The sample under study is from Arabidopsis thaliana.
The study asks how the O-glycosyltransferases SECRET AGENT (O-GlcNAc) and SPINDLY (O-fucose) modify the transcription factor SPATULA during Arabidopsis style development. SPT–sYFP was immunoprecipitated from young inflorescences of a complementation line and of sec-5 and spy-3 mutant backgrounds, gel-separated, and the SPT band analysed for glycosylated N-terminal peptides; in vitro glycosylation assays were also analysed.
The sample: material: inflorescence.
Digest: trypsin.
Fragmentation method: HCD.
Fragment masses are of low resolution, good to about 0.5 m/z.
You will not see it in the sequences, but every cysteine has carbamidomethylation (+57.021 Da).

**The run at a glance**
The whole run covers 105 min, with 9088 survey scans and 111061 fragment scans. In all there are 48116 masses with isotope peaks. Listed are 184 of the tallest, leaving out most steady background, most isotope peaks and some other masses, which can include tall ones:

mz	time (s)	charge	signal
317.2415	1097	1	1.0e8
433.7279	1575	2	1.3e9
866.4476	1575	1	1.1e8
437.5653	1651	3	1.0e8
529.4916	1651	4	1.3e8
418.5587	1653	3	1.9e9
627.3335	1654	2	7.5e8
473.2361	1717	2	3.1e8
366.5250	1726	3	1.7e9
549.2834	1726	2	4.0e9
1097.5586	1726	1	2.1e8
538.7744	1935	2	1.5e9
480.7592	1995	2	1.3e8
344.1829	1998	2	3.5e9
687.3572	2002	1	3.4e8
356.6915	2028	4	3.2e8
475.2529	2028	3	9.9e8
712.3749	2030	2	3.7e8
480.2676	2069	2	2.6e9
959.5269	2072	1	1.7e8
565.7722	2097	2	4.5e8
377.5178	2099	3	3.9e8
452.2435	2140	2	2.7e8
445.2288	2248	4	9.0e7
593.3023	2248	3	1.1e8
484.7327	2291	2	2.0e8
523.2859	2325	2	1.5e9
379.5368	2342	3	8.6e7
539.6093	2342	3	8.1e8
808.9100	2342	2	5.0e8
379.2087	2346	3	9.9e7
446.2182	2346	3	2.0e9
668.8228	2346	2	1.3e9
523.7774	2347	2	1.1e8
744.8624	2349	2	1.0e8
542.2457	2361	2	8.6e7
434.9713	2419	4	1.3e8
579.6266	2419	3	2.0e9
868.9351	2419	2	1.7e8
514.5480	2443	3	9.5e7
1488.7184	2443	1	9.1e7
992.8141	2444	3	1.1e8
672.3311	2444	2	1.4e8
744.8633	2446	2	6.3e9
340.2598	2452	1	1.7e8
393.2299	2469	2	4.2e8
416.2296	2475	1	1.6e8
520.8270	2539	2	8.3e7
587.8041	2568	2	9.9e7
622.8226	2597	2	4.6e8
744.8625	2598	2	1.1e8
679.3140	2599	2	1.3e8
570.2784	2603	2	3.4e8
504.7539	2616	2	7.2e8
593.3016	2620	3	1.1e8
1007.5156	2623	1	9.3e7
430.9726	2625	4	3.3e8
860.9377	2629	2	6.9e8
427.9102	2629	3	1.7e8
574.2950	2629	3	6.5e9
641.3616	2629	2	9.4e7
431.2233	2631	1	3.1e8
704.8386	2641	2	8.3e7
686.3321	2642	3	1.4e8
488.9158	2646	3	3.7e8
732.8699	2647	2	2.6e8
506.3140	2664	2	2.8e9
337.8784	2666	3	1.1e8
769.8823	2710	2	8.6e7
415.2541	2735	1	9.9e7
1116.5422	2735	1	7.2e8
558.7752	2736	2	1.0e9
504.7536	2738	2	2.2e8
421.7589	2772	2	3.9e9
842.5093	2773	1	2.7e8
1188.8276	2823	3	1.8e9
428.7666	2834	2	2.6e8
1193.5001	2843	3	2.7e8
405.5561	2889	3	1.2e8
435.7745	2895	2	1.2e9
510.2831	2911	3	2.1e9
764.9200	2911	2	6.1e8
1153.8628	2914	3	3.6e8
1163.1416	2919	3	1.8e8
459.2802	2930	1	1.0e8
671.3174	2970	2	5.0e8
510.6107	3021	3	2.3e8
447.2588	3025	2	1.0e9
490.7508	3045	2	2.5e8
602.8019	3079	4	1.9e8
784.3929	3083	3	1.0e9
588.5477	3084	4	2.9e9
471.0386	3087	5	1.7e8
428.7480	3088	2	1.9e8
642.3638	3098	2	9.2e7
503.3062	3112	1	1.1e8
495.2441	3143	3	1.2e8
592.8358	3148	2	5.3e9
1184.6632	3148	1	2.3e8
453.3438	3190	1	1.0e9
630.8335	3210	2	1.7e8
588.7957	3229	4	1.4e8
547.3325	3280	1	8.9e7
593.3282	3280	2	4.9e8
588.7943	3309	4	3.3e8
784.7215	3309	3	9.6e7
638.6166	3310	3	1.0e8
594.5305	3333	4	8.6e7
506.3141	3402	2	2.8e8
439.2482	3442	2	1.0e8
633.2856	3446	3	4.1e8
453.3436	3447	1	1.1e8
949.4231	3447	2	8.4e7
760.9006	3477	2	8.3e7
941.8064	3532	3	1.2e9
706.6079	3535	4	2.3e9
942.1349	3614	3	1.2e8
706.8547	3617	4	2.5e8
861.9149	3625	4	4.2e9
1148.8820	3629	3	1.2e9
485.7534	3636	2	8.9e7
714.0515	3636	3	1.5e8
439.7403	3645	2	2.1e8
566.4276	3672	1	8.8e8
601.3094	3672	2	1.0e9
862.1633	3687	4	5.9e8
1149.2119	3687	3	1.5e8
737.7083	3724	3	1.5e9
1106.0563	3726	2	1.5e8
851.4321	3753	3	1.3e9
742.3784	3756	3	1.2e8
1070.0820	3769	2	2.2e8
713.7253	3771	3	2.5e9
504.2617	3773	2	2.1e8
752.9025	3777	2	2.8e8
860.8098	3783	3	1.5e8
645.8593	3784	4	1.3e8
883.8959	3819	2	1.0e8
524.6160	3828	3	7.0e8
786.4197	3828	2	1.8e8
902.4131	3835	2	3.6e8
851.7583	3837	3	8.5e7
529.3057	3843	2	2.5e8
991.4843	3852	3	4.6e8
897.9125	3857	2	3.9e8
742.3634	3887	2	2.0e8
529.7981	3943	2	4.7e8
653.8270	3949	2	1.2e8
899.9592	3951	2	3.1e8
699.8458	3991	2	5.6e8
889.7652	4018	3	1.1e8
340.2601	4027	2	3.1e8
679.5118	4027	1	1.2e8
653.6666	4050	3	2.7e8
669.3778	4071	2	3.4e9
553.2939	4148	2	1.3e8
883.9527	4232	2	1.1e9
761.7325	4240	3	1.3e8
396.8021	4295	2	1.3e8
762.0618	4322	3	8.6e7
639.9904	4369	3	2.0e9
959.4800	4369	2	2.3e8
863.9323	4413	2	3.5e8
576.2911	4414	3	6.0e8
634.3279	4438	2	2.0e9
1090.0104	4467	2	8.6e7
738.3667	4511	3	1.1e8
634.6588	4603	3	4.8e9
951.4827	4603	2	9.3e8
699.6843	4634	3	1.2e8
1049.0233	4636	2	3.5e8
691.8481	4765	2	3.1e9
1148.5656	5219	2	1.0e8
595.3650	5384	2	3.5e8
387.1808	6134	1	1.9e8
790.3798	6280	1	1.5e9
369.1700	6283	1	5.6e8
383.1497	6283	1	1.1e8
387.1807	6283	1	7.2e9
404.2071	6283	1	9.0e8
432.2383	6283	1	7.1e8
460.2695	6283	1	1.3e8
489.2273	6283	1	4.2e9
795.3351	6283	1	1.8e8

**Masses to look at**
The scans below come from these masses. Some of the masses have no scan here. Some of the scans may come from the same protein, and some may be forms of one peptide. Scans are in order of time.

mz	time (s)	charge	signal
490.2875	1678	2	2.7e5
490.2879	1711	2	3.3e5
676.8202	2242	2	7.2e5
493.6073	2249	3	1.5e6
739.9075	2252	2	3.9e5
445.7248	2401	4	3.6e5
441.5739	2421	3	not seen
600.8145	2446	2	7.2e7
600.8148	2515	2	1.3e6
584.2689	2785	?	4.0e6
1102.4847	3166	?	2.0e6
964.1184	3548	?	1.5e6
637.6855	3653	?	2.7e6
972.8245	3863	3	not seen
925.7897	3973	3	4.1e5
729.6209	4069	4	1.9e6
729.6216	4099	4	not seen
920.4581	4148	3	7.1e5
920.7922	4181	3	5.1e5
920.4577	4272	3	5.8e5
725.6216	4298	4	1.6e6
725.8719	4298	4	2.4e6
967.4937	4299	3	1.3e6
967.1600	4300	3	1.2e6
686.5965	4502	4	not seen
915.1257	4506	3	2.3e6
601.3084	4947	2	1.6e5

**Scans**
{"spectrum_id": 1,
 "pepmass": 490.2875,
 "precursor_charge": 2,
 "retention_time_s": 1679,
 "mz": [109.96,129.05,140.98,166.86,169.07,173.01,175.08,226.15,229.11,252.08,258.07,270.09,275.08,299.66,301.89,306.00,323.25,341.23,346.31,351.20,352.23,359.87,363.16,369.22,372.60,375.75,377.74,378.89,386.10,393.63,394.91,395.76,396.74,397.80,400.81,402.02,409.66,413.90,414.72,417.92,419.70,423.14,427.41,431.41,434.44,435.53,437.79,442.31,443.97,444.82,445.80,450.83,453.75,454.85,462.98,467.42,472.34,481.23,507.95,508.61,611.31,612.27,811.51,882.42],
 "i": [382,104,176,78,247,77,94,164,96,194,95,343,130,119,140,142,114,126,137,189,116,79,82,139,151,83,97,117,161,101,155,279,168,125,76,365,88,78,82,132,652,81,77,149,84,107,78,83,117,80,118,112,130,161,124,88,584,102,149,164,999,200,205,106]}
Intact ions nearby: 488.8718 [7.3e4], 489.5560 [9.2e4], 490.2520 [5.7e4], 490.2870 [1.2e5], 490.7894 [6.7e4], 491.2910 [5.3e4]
Assigned peaks:
- 175.08: y(1) +R
- 386.10: y(3) +PN
- 611.31: y(5) +PK
- 811.51: y(7) +TV
- 882.42: y(8) +A
- 169.07: b(2) +PA
- 270.09: b(3) +T
- 369.22: b(4) +V
- 252.08: b(3)-18
- 351.20: b(4)-18
- 140.98: a(2)
- 481.23: precursor-18^2
- 612.27: y(5) M+1
Candidates, best first:
  PATVPKPNR (almost certain)
Source protein: Transcription factor IND (IND, O81313)

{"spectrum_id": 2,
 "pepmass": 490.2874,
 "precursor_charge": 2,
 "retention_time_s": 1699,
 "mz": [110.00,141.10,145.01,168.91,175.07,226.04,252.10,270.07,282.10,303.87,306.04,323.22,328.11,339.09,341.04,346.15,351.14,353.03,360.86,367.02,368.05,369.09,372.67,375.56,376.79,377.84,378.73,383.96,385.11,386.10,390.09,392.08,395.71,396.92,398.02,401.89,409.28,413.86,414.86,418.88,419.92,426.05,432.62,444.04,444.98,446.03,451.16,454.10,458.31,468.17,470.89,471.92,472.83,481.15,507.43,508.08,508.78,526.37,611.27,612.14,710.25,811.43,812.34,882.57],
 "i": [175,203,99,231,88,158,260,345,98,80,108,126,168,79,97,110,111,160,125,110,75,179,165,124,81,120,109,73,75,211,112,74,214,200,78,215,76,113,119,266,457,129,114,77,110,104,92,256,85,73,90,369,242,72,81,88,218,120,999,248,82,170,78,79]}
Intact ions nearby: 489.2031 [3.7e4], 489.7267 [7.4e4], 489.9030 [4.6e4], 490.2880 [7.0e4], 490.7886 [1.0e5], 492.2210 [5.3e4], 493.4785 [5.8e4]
Same precursor as scan 1 and at about the same time. Recurring here: that scan's b(2), b(3), b(4), y(1), y(3), y(5), y(7) and y(8).
Assigned peaks:
- 175.07: y(1) +R
- 386.10: y(3) +PN
- 611.27: y(5) +PK
- 710.25: y(6) +V
- 811.43: y(7) +T
- 882.57: y(8) +A
- 168.91: b(2) +PA
- 270.07: b(3) +T
- 369.09: b(4) +V
- 252.10: b(3)-18
- 351.14: b(4)-18
- 141.10: a(2)
- 481.15: precursor-18^2
- 612.14: y(5) M+1
- 812.34: y(7) M+1
Candidates, best first:
  PATVPKPNR (almost certain)
Source protein: Transcription factor IND (IND, O81313)

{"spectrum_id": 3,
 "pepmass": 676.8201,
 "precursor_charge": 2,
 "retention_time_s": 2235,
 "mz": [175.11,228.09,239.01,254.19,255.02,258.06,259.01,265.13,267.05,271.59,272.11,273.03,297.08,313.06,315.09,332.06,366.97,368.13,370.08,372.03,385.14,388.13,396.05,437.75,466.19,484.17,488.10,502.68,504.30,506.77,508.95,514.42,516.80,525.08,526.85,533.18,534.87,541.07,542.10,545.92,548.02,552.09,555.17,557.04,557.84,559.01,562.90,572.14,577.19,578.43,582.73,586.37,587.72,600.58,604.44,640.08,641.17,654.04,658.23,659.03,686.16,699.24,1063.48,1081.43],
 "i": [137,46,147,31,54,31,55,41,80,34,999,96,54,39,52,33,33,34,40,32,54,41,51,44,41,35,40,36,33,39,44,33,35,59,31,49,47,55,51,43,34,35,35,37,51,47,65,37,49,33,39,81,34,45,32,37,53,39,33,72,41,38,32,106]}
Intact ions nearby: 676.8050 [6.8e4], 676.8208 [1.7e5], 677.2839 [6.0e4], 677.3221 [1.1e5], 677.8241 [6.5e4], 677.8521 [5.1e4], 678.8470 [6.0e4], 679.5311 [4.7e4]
Assigned peaks:
- 175.11: y(1) +R
- 552.09: b(4)
- 272.11: y(2) or b(2)
- 1081.43: y(10) or b(10)
Candidates, best first:
  RDLS[Phospho]GNASSLPR (about even)
  RDLSGNASS[Phospho]LPR (less likely)
  RDLSGNAS[Phospho]SLPR (less likely)
The fragments leave the site open.
Source protein: hypothetical protein (AT9943_LOCUS19039, A0A7G2F7C8), if the peptide is right

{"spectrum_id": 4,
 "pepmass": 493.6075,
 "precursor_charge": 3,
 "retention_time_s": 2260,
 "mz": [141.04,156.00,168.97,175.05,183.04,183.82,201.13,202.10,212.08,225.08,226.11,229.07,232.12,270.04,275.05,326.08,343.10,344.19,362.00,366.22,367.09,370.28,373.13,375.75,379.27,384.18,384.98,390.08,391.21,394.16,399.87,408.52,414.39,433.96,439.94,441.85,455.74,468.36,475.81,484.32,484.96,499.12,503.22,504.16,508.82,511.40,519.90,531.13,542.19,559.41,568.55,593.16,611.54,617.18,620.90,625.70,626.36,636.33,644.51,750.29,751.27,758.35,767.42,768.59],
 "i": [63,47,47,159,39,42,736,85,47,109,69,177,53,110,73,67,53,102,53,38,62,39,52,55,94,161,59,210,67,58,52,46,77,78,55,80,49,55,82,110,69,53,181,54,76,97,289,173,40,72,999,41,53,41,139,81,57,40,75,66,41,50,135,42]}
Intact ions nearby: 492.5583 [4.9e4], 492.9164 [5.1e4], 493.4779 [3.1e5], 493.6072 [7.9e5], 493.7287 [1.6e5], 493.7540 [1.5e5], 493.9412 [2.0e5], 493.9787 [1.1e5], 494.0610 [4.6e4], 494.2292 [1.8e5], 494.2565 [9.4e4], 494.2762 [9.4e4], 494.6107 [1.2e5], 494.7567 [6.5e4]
Assigned peaks:
- 175.05: y(1) +R
- 542.19: y(4) +PNR
- 767.42: y(6) +PK
- 384.18: y(6)^2
- 484.32: y(8)^2 +TV
- 519.90: y(9)^2 +A
- 568.55: y(10)^2 +P
- 379.27: y(10)^3
- 625.70: y(11)^2 +D
- 229.07: b(2) +DI
- 344.19: b(3) +D
- 201.13: a(2)
- 768.59: y(6) M+1
Candidates, best first:
  DIDPATVPKPNRR (almost certain)
Source protein: Transcription factor IND (IND, O81313)

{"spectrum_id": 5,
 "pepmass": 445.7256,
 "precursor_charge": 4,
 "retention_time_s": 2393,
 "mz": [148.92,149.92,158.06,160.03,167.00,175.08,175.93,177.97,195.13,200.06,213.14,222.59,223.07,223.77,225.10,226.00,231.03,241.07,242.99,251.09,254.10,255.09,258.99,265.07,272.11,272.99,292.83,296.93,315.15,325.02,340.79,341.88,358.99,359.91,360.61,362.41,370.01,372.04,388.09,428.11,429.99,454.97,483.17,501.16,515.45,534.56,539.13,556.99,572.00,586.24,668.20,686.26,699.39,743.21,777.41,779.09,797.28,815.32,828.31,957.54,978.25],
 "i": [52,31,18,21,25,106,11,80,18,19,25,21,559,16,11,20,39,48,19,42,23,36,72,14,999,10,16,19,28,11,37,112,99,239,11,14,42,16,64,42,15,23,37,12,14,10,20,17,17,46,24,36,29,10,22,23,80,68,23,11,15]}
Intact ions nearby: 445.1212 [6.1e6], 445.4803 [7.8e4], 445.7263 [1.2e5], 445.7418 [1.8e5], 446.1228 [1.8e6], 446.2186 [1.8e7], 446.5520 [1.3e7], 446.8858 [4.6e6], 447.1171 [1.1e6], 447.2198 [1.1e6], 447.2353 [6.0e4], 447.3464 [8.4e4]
Assigned peaks:
- 175.08: y(1) +R
- 359.91: y(9)^3
- 668.20: y(11)^2 +PC
- 223.07: b(4)^2
- 272.11: b(5)^2 +P
- 815.32: b(7) +CI
- 797.28: b(7)-18
Candidates, best first:
  EDISPCIFGSIEKQR via the M+1 peak (about even)
Source protein: UDP-glucuronate decarboxylase (AT9943_LOCUS658, A0A7G2DP93) (or a close relative), if the peptide is right

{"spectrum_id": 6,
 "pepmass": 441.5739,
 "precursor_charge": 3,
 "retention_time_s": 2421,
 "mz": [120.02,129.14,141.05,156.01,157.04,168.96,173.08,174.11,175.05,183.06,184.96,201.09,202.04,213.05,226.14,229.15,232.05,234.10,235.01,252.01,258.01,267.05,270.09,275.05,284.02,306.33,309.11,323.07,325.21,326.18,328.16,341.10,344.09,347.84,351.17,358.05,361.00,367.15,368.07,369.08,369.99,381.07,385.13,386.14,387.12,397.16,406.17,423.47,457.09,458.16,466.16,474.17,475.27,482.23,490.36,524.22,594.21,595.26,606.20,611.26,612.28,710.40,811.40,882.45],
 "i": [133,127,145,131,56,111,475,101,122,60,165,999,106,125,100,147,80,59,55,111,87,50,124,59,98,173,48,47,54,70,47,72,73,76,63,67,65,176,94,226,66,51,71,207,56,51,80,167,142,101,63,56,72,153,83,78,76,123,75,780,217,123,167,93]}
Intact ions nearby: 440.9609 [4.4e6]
Compared with scan 4, the neutral mass is about 156.10 Da lighter. Shared peaks include that scan's b(2), b(3) and y(1). Shifted by that mass, divided by the ion's charge: that scan's y(4) to 386.14 (y(3) here), y(6) to 611.26 (y(5) here), y(6)^2 to 306.33 (y(5)^2 here), y(8)^2 to 406.17 (y(7)^2 here), y(10)^2 to 490.36 (y(9)^2 here).
Assigned peaks:
- 175.05: y(1) +R
- 386.14: y(3) +PN
- 611.26: y(5) +PK
- 306.33: y(5)^2
- 710.40: y(6) +V
- 811.40: y(7) +T
- 406.17: y(7)^2
- 882.45: y(8) +A
- 490.36: y(9)^2 +P
- 229.15: b(2) +DI
- 344.09: b(3) +D
- 369.08: y(3)-17
- 201.09: a(2)
- 595.26: y(11)-18^2 or b(6)-18
- 369.99: y(3)-17 M+1
- 387.12: y(3) M+1
- 612.28: y(5) M+1
Candidates, best first:
  DIDPATVPKPNR (almost certain)
Source protein: Transcription factor IND (IND, O81313)

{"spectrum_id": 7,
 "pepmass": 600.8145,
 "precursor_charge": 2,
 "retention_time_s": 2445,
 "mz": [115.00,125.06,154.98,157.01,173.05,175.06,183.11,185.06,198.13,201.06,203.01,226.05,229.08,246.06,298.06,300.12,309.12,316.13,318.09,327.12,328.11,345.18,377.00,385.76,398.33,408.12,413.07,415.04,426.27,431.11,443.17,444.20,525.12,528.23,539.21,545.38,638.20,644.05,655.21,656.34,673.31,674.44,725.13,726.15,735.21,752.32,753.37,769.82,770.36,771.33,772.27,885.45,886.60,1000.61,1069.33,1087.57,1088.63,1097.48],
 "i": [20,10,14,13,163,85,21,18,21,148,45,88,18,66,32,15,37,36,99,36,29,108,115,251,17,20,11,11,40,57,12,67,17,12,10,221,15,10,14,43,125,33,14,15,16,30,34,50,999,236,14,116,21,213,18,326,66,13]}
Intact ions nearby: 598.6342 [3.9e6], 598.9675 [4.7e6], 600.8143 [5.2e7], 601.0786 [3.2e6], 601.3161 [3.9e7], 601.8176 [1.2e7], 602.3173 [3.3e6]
Assigned peaks:
- 175.06: y(1) +R
- 246.06: y(2) +A
- 345.18: y(3) +V
- 444.20: y(4) +V
- 545.38: y(5) +T
- 673.31: y(6) +Q
- 770.36: y(7) +P
- 385.76: y(7)^2
- 885.45: y(8) +D
- 1000.61: y(9) +D
- 1087.57: y(10) +S
- 201.06: b(2) +IS
- 316.13: b(3) +D
- 431.11: b(4) +D
- 327.12: y(3)-18
- 426.27: y(4)-18
- 752.32: y(7)-18
- 753.37: y(7)-17
- 183.11: b(2)-18
- 298.06: b(3)-18
- 173.05: a(2)
- 674.44: y(6) M+1
- 771.33: y(7) M+1
- 886.60: y(8) M+1
- 1088.63: y(10) M+1
Candidates, best first:
  ISDDPQTVVAR (almost certain)
Source protein: Transcription factor IND (IND, O81313)

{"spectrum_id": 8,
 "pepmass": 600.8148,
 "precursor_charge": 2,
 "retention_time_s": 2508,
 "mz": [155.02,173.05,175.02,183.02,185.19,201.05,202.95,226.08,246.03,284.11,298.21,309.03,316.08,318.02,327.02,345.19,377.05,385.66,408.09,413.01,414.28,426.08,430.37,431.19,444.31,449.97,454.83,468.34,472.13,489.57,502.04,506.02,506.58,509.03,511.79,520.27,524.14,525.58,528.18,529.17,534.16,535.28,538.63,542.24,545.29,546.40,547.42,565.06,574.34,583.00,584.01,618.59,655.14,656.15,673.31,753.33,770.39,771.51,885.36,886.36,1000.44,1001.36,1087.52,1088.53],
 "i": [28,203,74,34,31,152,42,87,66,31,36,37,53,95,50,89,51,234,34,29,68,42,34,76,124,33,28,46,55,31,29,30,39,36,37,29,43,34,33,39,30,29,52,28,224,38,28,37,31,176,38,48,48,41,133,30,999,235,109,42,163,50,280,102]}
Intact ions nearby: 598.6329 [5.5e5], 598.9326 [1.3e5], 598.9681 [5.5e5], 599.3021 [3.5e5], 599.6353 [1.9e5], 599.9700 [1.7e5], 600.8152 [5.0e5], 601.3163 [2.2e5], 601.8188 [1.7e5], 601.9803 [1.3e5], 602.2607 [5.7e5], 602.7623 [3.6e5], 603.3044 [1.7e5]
The same precursor as scan 7. The peaks in common include that scan's y(4), y(5), y(6), y(7), y(7)^2, y(8), y(9) and y(10).
Assigned peaks:
- 175.02: y(1) +R
- 246.03: y(2) +A
- 345.19: y(3) +V
- 444.31: y(4) +V
- 545.29: y(5) +T
- 673.31: y(6) +Q
- 770.39: y(7) +P
- 385.66: y(7)^2
- 885.36: y(8) +D
- 1000.44: y(9) +D
- 1087.52: y(10) +S
- 201.05: b(2) +IS
- 316.08: b(3) +D
- 431.19: b(4) +D
- 528.18: b(5) +P
- 753.33: y(7)-17
- 183.02: b(2)-18
- 298.21: b(3)-18
- 413.01: b(4)-18
- 173.05: a(2)
- 546.40: y(5) M+1
- 771.51: y(7) M+1
- 886.36: y(8) M+1
- 1001.36: y(9) M+1
- 1088.53: y(10) M+1
Candidates, best first:
  ISDDPQTVVAR (almost certain)
Source protein: Transcription factor IND (IND, O81313)

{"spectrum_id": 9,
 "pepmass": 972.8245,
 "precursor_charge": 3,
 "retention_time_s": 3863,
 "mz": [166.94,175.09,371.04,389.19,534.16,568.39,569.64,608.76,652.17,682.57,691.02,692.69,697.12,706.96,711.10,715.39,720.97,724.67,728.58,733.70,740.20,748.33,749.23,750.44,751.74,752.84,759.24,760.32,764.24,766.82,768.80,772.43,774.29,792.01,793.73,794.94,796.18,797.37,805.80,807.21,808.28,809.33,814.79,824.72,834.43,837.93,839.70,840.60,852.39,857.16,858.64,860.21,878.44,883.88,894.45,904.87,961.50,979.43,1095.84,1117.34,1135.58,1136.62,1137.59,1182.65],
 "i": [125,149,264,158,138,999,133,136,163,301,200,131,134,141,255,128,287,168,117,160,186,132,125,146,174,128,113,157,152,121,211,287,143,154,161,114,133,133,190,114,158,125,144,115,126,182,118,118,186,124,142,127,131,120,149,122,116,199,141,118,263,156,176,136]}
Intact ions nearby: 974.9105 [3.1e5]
Assigned peaks:
- 175.09: y(1) +R
- 1135.58: y(10)
- 568.39: y(10)^2
- 682.57: y(12)^2 +ID
- 740.20: y(13)^2 +D
- 837.93: y(15)^2 +PV
- 1117.34: y(20)^2
- 1182.65: y(21)^2 +M
- 389.19: b(3) +EMQ
- 796.18: b(6) +YMI
- 750.44: y(6)-17
- 371.04: b(3)-18
- 534.16: b(4)-18
- 1136.62: y(10) M+1
Candidates, best first:
  EMQYMIAVM[Oxidation]QPVDIDPATVPKPNRR via the M+1 peak (highly likely)
Source protein: Transcription factor IND (IND, O81313)

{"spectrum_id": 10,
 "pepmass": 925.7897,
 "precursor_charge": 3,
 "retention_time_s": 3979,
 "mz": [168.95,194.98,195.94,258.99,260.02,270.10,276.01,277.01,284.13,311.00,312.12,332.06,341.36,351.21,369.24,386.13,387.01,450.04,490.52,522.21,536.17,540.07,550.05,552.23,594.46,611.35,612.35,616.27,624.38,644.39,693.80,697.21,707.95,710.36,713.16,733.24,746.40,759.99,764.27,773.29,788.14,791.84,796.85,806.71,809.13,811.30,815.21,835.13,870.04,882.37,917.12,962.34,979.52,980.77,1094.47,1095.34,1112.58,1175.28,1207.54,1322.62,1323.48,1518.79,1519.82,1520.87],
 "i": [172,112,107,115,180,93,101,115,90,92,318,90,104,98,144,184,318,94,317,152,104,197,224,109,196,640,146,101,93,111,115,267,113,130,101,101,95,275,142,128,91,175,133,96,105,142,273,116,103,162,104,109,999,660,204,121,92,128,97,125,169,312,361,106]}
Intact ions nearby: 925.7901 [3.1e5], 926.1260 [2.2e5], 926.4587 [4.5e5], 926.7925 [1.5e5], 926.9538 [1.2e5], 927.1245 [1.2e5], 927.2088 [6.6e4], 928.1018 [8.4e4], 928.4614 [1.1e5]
Compared with scan 6, the neutral mass is about 1452.65 Da heavier. The peaks in common include scan 6's y(3), y(5), y(6), y(8) and y(9)^2.
Assigned peaks:
- 386.13: y(3) +PNR
- 611.35: y(5) +PK
- 710.36: y(6) +V
- 882.37: y(8) +AT
- 979.52: y(9) +P
- 490.52: y(9)^2
- 1094.47: y(10) +D
- 1207.54: y(11) +I
- 1322.62: y(12) +D
- 1518.79: y(14) +PV
- 759.99: y(14)^2
- 1323.48: y(23)^2
- 277.01: b(2) +EM[Oxidation]
- 258.99: b(2)-18
- 387.01: b(3)-18
- 697.21: b(5)-18
- 550.05: b(4)-18 or y(15)^3
- 811.30: y(7) or b(6)-17
- 612.35: y(5) M+1
- 1095.34: y(10) M+1
- 1519.82: y(14) M+1
Candidates, best first:
  EM[Oxidation]QYM[Oxidation]IAVMQPVDIDPATVPKPNR (highly likely)
Source protein: Transcription factor IND (IND, O81313)

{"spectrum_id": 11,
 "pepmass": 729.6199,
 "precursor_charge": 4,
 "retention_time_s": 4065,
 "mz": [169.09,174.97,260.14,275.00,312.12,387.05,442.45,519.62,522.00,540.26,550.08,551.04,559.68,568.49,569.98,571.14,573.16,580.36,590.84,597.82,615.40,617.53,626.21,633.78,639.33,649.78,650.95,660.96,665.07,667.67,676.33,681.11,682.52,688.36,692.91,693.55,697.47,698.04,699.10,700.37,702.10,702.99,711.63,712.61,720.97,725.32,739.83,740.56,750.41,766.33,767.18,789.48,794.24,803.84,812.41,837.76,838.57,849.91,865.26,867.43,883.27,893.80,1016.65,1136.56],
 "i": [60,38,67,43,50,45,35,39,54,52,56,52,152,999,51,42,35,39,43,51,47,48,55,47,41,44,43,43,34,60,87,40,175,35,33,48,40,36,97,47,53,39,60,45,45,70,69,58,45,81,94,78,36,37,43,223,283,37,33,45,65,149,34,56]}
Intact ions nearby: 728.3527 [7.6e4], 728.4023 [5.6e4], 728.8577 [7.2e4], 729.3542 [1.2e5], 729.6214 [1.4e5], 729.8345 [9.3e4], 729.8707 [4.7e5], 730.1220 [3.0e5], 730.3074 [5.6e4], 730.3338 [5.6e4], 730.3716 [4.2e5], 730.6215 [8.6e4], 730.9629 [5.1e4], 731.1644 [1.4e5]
Relative to scan 4, the neutral mass is about 1436.65 Da heavier. Recurring here: scan 4's y(1), y(6) and y(10)^2.
Assigned peaks:
- 174.97: y(1) +R
- 767.18: y(6)
- 568.49: y(10)^2
- 682.52: y(12)^2 +ID
- 789.48: y(14)^2 +VD
- 699.10: b(5)
- 812.41: b(6) +I
- 883.27: b(7) +A
- 387.05: b(3)-18
- 550.08: b(4)-18
- 681.11: b(5)-18
- 794.24: b(6)-18
- 865.26: b(7)-18
- 837.76: y(15)^2 or y(22)^3
Candidates, best first:
  EM[Oxidation]QYMIAVMQPVDIDPATVPKPNRR (about even)
  EMQYM[Oxidation]IAVMQPVDIDPATVPKPNRR (less likely)
The fragments leave the site open.
Source protein: Transcription factor IND (IND, O81313)

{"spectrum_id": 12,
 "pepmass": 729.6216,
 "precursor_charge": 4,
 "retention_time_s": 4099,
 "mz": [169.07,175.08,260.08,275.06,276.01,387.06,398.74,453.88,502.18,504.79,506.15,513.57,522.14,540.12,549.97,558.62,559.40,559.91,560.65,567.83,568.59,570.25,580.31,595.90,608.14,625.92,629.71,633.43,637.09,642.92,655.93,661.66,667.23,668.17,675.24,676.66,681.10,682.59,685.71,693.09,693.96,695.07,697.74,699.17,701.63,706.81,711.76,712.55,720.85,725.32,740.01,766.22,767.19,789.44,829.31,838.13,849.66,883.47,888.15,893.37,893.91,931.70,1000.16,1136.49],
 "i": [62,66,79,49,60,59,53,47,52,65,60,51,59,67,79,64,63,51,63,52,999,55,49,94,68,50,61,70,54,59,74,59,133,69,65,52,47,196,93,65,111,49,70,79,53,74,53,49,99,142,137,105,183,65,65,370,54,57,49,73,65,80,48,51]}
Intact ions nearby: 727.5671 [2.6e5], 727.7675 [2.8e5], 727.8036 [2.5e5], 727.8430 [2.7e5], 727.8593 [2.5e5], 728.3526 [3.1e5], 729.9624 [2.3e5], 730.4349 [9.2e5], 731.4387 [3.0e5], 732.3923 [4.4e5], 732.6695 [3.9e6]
Relative to scan 4, this peptide measures about 1436.66 Da heavier. Shared peaks include that scan's y(1), y(6) and y(10)^2.
Assigned peaks:
- 175.08: y(1) +R
- 767.19: y(6)
- 568.59: y(10)^2
- 682.59: y(12)^2 +ID
- 789.44: y(14)^2 +VD
- 838.13: y(15)^2 +P
- 699.17: b(5)
- 883.47: b(7) +IA
- 740.01: y(13)^2 or y(20)^3
- 725.32: precursor-18^4
Candidates, best first:
  EMQYM[Oxidation]IAVMQPVDIDPATVPKPNRR (about even)
  EM[Oxidation]QYMIAVMQPVDIDPATVPKPNRR (less likely)
  EMQYMIAVM[Oxidation]QPVDIDPATVPKPNRR (less likely)
The fragments leave the site open.
Source protein: Transcription factor IND (IND, O81313)

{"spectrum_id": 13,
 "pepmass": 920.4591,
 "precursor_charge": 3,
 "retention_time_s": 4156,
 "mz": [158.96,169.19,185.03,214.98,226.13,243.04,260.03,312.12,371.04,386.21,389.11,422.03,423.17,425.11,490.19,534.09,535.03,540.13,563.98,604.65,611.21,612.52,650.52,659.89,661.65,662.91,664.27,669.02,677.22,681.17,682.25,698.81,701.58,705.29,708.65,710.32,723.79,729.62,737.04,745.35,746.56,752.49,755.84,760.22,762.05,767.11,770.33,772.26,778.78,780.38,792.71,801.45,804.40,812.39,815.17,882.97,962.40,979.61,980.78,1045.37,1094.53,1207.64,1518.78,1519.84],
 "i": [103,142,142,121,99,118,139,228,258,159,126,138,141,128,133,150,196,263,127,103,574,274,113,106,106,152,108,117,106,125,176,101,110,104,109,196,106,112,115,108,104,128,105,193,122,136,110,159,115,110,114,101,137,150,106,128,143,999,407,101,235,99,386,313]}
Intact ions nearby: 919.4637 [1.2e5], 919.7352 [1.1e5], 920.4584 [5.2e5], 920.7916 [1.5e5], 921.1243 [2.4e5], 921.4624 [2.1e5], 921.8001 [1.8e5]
Against scan 10, the neutral mass is about 15.99 Da lighter. Recurring here: that scan's y(3), y(5), y(6), y(9), y(10), y(11), y(14) and y(14)^2.
Assigned peaks:
- 386.21: y(3) +PNR
- 611.21: y(5) +PK
- 710.32: y(6) +V
- 979.61: y(9) +PAT
- 1094.53: y(10) +D
- 1207.64: y(11) +I
- 1518.78: y(14) +PVD
- 760.22: y(14)^2
- 389.11: b(3) +EMQ
- 812.39: b(6) +YM[Oxidation]I
- 243.04: b(2)-18
- 371.04: b(3)-18
- 534.09: b(4)-18
- 681.17: b(5)-18
- 980.78: y(9) M+1
- 1519.84: y(14) M+1
Candidates, best first:
  EMQYM[Oxidation]IAVMQPVDIDPATVPKPNR (almost certain)
Source protein: Transcription factor IND (IND, O81313)

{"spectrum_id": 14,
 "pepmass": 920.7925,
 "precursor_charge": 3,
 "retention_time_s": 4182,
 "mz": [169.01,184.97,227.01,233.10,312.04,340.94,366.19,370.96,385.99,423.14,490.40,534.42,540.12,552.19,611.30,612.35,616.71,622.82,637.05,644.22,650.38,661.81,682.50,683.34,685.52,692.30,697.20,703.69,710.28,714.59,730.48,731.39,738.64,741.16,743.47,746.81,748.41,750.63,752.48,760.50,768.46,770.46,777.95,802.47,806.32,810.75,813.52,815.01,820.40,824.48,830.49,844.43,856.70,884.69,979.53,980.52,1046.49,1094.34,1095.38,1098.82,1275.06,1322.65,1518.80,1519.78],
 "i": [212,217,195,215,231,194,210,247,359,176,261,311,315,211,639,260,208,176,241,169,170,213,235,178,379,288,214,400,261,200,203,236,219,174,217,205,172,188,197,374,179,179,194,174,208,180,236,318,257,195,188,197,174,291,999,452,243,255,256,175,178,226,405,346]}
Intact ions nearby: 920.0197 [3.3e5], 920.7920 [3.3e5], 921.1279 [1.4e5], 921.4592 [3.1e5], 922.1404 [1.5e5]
Assigned peaks:
- 385.99: y(3) +PNR
- 611.30: y(5) +PK
- 710.28: y(6) +V
- 979.53: y(9) +PAT
- 490.40: y(9)^2
- 1094.34: y(10) +D
- 1322.65: y(12) +DI
- 661.81: y(12)^2
- 1518.80: y(14) +PV
- 552.19: b(4)
- 692.30: y(6)-18
- 815.01: y(15)-18^2
- 370.96: b(3)-18
- 1095.38: b(9)-18
- 233.10: a(2)
- 612.35: y(5) M+1
- 980.52: y(9) M+1
- 1519.78: y(14) M+1
Candidates, best first:
  EMQYMIAVM[Oxidation]QPVDIDPATVPKPNR via the M+1 peak (more likely than not)
  EMQYM[Oxidation]IAVMQPVDIDPATVPKPNR via the M+1 peak (less likely)
The fragments leave the site open.
Source protein: Transcription factor IND (IND, O81313)

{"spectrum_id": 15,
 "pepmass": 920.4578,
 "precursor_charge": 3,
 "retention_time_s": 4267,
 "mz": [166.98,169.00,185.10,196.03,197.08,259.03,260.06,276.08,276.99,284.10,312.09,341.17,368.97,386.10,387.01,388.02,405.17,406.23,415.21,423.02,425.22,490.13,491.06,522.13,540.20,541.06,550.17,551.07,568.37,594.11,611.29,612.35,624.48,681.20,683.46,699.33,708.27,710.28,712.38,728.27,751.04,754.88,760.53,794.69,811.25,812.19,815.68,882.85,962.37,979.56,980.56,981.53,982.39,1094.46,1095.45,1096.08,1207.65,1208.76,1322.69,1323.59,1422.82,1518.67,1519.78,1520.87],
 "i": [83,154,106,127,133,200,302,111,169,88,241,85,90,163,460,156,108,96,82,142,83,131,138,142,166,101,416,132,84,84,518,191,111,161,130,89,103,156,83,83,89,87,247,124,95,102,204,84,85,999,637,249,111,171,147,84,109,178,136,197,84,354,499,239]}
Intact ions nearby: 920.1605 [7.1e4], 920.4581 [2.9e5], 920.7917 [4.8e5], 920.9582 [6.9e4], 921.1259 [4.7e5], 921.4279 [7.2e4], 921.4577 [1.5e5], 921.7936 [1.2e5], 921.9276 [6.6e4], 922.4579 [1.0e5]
The same precursor as scan 13, but 2 min later. A modification may sit on another residue here, which would move the fragments between the two sites. The peaks in common include that scan's b(6), y(3), y(5), y(6), y(9), y(10), y(11) and y(14).
Assigned peaks:
- 386.10: y(3) +PNR
- 611.29: y(5) +PK
- 710.28: y(6) +V
- 811.25: y(7) +T
- 979.56: y(9) +PA
- 1094.46: y(10) +D
- 1207.65: y(11) +I
- 1322.69: y(12) +D
- 1518.67: y(14) +PV
- 276.99: b(2) +EM[Oxidation]
- 405.17: b(3) +Q
- 812.19: b(6) +YMI
- 259.03: b(2)-18
- 387.01: b(3)-18
- 681.20: b(5)-18
- 612.35: y(5) M+1
- 980.56: y(9) M+1
- 1095.45: y(10) M+1
Candidates, best first:
  EM[Oxidation]QYMIAVMQPVDIDPATVPKPNR (almost certain)
Source protein: Transcription factor IND (IND, O81313)

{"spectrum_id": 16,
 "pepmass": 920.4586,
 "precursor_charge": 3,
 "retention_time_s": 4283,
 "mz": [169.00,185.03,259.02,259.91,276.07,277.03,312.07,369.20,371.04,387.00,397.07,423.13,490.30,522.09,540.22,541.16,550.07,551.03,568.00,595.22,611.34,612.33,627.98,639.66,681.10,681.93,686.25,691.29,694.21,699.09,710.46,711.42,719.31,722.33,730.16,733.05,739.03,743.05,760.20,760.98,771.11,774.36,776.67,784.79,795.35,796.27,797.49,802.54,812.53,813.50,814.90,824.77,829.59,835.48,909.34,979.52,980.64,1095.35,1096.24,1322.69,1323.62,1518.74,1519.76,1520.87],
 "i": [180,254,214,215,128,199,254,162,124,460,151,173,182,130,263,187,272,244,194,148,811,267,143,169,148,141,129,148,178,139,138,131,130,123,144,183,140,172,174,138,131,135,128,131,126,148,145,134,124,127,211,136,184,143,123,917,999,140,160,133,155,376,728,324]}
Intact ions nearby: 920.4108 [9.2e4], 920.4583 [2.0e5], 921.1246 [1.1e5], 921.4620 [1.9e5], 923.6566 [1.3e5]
The same precursor as scan 13, but 2 min later. A modification may sit on another residue here, which would move the fragments between the two sites. The peaks in common include that scan's y(5), y(9), y(14) and y(14)^2.
Assigned peaks:
- 611.34: y(5)
- 979.52: y(9)
- 490.30: y(9)^2
- 1322.69: y(12) +DID
- 1518.74: y(14) +PV
- 760.20: y(14)^2
- 277.03: b(2) +EM[Oxidation]
- 699.09: b(5) +QYM
- 719.31: b(12)^2
- 776.67: b(13)^2 +D
- 814.90: y(15)-18^2
- 259.02: b(2)-18
- 387.00: b(3)-18
- 681.10: b(5)-18
- 795.35: b(6)-17
- 1095.35: b(9)-18
- 540.22: a(4)
- 710.46: y(6) or b(12)-18^2
- 612.33: y(5) M+1
Candidates, best first:
  EM[Oxidation]QYMIAVMQPVDIDPATVPKPNR (highly likely)
Source protein: Transcription factor IND (IND, O81313)

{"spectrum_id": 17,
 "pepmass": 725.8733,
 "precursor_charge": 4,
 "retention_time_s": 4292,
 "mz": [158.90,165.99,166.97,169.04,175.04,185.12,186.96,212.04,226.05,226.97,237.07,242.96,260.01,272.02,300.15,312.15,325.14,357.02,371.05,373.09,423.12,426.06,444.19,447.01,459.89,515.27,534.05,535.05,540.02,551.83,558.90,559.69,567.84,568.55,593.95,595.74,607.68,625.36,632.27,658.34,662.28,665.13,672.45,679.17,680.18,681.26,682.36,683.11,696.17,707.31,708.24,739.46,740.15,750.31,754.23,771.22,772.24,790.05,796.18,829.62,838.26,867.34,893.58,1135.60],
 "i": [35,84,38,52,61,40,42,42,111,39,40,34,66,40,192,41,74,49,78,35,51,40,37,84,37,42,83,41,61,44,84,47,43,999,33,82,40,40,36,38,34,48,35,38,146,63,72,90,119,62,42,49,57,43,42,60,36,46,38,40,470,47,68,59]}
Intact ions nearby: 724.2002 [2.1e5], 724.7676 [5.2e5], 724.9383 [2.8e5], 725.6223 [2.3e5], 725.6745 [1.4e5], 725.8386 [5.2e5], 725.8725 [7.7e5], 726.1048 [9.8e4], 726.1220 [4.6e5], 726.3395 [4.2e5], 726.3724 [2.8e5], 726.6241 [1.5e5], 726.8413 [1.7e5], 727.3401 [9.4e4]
Assigned peaks:
- 175.04: y(1) +R
- 165.99: y(2)^2 +R
- 1135.60: y(10)
- 568.55: y(10)^2
- 682.36: y(12)^2 +ID
- 838.26: y(15)^2 +PVD
- 558.90: y(15)^3
- 683.11: b(5)
- 796.18: b(6) +I
- 867.34: b(7) +A
- 595.74: y(16)-18^3
- 696.17: y(19)-18^3
- 371.05: b(3)-18
- 534.05: b(4)-18
- 665.13: b(5)-18
Candidates, best first:
  EMQYMIAVMQPVDIDPATVPKPNRR via the M+1 peak (almost certain)
Source protein: Transcription factor IND (IND, O81313)

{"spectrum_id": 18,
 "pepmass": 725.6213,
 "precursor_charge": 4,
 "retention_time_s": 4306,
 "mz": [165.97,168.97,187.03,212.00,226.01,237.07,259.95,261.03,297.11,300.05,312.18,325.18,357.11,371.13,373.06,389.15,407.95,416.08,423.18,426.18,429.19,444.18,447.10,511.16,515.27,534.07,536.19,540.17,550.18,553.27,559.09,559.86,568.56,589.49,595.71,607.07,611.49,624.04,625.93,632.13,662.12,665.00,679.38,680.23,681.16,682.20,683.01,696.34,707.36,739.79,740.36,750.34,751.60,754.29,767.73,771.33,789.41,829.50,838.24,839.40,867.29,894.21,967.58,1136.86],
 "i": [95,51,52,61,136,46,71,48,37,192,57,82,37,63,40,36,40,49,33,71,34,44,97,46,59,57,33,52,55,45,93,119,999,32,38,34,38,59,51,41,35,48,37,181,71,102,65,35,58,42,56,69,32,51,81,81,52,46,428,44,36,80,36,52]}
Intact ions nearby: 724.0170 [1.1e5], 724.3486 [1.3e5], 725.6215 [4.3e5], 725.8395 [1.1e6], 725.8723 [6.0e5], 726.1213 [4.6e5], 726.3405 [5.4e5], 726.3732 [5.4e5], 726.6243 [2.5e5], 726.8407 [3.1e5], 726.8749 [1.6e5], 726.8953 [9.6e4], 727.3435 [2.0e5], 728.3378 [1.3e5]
Assigned peaks:
- 165.97: y(2)^2 +RR
- 767.73: y(6)
- 568.56: y(10)^2
- 682.20: y(12)^2 +ID
- 789.41: y(14)^2 +VD
- 838.24: y(15)^2 +P
- 559.09: y(15)^3
- 389.15: b(3) +EMQ
- 867.29: b(7)
- 371.13: b(3)-18
Candidates, best first:
  EMQYMIAVMQPVDIDPATVPKPNRR (almost certain)
Source protein: Transcription factor IND (IND, O81313)

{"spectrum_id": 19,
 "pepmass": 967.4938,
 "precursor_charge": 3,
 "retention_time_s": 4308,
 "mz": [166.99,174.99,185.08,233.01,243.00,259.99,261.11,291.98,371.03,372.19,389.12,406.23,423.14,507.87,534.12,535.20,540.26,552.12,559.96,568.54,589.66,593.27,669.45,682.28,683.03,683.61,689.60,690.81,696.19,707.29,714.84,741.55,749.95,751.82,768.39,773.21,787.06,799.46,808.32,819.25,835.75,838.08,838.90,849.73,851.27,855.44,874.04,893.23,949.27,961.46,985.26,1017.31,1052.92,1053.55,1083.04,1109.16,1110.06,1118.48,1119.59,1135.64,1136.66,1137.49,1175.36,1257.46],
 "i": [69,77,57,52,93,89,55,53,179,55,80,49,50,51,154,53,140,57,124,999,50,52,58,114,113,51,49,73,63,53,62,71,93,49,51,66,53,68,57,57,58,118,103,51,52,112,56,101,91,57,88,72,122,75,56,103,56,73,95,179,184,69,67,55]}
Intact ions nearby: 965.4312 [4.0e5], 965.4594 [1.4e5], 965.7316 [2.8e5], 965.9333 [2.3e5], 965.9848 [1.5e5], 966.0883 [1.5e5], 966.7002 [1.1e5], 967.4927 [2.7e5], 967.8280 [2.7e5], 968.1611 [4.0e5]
Assigned peaks:
- 174.99: y(1) +R
- 1135.64: y(10)
- 568.54: y(10)^2
- 682.28: y(12)^2 +ID
- 838.08: y(15)^2 +PVD
- 1052.92: y(19)^2
- 1109.16: y(20)^2 +I
- 389.12: b(3) +EMQ
- 552.12: b(4) +Y
- 243.00: b(2)-18
- 371.03: b(3)-18
- 534.12: b(4)-18
- 949.27: b(8)-17
- 233.01: a(2)
- 372.19: b(3)-18 M+1
Candidates, best first:
  EMQYMIAVMQPVDIDPATVPKPNRR via the M+1 peak (highly likely)
Source protein: Transcription factor IND (IND, O81313)

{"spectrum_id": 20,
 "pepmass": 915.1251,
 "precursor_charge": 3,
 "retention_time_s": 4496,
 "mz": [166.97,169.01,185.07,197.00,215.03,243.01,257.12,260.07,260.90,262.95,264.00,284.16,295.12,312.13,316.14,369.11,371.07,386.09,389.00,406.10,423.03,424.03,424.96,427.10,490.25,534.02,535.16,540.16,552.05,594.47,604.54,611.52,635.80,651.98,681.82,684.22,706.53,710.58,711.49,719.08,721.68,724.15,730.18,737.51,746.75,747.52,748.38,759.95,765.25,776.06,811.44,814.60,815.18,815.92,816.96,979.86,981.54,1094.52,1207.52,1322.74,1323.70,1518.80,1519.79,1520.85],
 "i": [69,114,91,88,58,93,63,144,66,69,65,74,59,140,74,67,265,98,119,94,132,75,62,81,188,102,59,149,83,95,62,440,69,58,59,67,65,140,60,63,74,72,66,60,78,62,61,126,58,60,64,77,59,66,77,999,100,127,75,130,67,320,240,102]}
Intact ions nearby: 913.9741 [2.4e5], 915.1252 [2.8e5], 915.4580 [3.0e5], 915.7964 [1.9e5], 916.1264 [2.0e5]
Compared with scan 15, the neutral mass is about 16.00 Da lighter. The peaks in common include scan 15's y(3), y(5), y(6), y(7), y(9), y(10) and y(14). Moved by the same mass: scan 15's b(3) to 389.00.
Assigned peaks:
- 386.09: y(3) +PNR
- 611.52: y(5) +PK
- 710.58: y(6) +V
- 811.44: y(7) +T
- 979.86: y(9) +PA
- 490.25: y(9)^2
- 1094.52: y(10) +D
- 604.54: y(11)^2 +I
- 1518.80: y(14) +PVD
- 389.00: b(3) +EMQ
- 552.05: b(4) +Y
- 594.47: y(5)-17
- 243.01: b(2)-18
- 371.07: b(3)-18
- 759.95: y(14)^2 or b(13)-18^2
- 1322.74: y(12) or b(11)
- 1519.79: y(14) M+1
Candidates, best first:
  EMQYMIAVMQPVDIDPATVPKPNR (almost certain)
Source protein: Transcription factor IND (IND, O81313)

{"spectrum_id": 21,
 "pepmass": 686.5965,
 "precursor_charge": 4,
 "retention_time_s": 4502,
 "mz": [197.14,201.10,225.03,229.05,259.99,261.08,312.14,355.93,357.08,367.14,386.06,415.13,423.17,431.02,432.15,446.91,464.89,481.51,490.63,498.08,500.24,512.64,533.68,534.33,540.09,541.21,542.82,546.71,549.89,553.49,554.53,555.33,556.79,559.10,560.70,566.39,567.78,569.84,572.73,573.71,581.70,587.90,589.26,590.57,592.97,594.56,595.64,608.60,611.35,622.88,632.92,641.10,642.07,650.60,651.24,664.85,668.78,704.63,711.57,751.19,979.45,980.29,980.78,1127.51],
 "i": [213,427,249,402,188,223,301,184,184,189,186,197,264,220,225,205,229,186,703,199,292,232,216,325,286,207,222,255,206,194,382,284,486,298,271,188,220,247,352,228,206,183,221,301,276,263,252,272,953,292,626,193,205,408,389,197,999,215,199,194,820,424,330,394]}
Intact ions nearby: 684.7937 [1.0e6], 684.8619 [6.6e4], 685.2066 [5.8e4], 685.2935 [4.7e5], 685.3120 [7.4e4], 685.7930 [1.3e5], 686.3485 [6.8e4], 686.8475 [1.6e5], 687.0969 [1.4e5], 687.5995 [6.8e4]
Assigned peaks: -
Candidates, best first: no confident match

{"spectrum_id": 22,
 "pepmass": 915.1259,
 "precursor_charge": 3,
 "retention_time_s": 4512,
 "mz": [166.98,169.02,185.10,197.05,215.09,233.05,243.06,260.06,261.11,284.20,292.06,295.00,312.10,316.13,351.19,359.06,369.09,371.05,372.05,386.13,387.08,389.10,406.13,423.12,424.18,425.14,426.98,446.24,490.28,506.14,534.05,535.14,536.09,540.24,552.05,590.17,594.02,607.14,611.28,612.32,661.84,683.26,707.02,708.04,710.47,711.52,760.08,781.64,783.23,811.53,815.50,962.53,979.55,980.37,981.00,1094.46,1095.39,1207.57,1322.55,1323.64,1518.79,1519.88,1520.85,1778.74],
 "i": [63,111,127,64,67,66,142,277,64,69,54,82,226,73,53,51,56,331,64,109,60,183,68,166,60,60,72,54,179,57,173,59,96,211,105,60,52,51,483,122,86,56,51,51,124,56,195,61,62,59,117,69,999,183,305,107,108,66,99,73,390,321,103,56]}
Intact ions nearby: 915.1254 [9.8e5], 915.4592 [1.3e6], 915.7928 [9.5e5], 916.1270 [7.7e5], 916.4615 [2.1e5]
Same precursor as scan 20 and at about the same time. The peaks in common include scan 20's y(3), y(5), y(6), y(7), y(9), y(9)^2, y(10) and y(14).
Assigned peaks:
- 386.13: y(3) +PNR
- 611.28: y(5) +PK
- 710.47: y(6) +V
- 811.53: y(7) +T
- 406.13: y(7)^2
- 979.55: y(9) +PA
- 490.28: y(9)^2
- 1094.46: y(10) +D
- 1207.57: y(11) +I
- 661.84: y(12)^2 +D
- 1518.79: y(14) +PV
- 760.08: y(14)^2
- 389.10: b(3) +EMQ
- 552.05: b(4) +Y
- 683.26: b(5) +M
- 1322.55: b(11)
- 369.09: y(3)-17
- 962.53: y(9)-17
- 243.06: b(2)-18
- 371.05: b(3)-18
- 534.05: b(4)-18
- 233.05: a(2)
- 612.32: y(5) M+1
- 980.37: y(9) M+1
- 1323.64: b(11) M+1
- 1519.88: y(14) M+1
Candidates, best first:
  EMQYMIAVMQPVDIDPATVPKPNR (almost certain)
Source protein: Transcription factor IND (IND, O81313)

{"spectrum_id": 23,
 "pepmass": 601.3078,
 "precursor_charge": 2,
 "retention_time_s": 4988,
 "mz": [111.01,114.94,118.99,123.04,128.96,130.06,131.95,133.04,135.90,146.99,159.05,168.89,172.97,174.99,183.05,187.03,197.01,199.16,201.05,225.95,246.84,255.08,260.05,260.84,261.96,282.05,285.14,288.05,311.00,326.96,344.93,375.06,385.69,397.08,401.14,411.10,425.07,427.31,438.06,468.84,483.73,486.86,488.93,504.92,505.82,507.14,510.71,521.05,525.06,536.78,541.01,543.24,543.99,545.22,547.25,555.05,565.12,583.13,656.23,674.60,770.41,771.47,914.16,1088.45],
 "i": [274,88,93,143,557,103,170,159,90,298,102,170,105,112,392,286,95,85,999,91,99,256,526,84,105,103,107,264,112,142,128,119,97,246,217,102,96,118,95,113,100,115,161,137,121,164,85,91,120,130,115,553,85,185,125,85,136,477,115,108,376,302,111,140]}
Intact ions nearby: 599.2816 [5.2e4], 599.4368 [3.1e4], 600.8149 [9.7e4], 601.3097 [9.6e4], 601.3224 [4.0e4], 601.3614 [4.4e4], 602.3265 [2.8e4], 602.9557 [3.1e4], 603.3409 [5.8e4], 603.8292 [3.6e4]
Against scan 8, the neutral mass is about 0.99 Da heavier. The peaks in common include that scan's b(2), y(1) and y(5).
Assigned peaks:
- 174.99: y(1) +R
- 545.22: y(5)
- 1088.45: y(10)
- 201.05: b(2) +IS
- 427.31: y(4)-17
- 183.05: b(2)-18
- 172.97: a(2)
- 288.05: a(3)
Candidates, best first:
  ISDDPQ[Deamidated]TVVAR (about even)
Source protein: Transcription factor IND (IND, O81313), if the peptide is right

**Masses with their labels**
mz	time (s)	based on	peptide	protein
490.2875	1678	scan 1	PATVPKPNR	IND
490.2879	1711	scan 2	PATVPKPNR	IND
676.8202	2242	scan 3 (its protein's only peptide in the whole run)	RDLS[Phospho]GNASSLPR (uncertain)	hypothetical protein (A0A7G2F7C8), if the peptide is right (rests on one peptide)
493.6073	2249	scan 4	DIDPATVPKPNRR	IND
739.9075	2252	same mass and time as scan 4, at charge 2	DIDPATVPKPNRR	IND
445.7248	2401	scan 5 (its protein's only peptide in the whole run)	EDISPCIFGSIEKQR via the M+1 peak (uncertain)	UDP-glucuronate decarboxylase (A0A7G2DP93) (or a close relative), if the peptide is right (rests on one peptide)
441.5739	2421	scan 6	DIDPATVPKPNR	IND
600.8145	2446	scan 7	ISDDPQTVVAR	IND
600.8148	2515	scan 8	ISDDPQTVVAR	IND
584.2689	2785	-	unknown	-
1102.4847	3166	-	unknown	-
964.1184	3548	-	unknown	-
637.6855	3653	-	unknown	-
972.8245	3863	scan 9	EMQYMIAVM[Oxidation]QPVDIDPATVPKPNRR via the M+1 peak	IND
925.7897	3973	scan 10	EM[Oxidation]QYM[Oxidation]IAVMQPVDIDPATVPKPNR	IND
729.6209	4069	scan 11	EM[Oxidation]QYMIAVMQPVDIDPATVPKPNRR (site uncertain)	IND
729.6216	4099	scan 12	EMQYM[Oxidation]IAVMQPVDIDPATVPKPNRR (site uncertain)	IND
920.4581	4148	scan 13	EMQYM[Oxidation]IAVMQPVDIDPATVPKPNR	IND
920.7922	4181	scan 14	EMQYMIAVM[Oxidation]QPVDIDPATVPKPNR via the M+1 peak (site uncertain)	IND
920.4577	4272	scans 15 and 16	EM[Oxidation]QYMIAVMQPVDIDPATVPKPNR	IND
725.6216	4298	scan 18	EMQYMIAVMQPVDIDPATVPKPNRR	IND
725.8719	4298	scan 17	EMQYMIAVMQPVDIDPATVPKPNRR via the M+1 peak	IND
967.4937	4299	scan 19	EMQYMIAVMQPVDIDPATVPKPNRR via the M+1 peak	IND
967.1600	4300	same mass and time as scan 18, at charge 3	EMQYMIAVMQPVDIDPATVPKPNRR	IND
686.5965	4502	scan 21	unknown	-
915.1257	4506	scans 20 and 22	EMQYMIAVMQPVDIDPATVPKPNR	IND
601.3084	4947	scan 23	ISDDPQ[Deamidated]TVVAR (uncertain)	IND, if the peptide is right

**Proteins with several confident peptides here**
- Scans 1, 2, 4, 6, 7, 8, 9, 10, 11, 12, 13, 14, 15, 16, 17, 18, 19, 20 and 22: 6 peptides of Transcription factor IND (IND, O81313). These scans cover residues 90-114 and 118-128 of its 198 residues. Scan 23 may belong here too.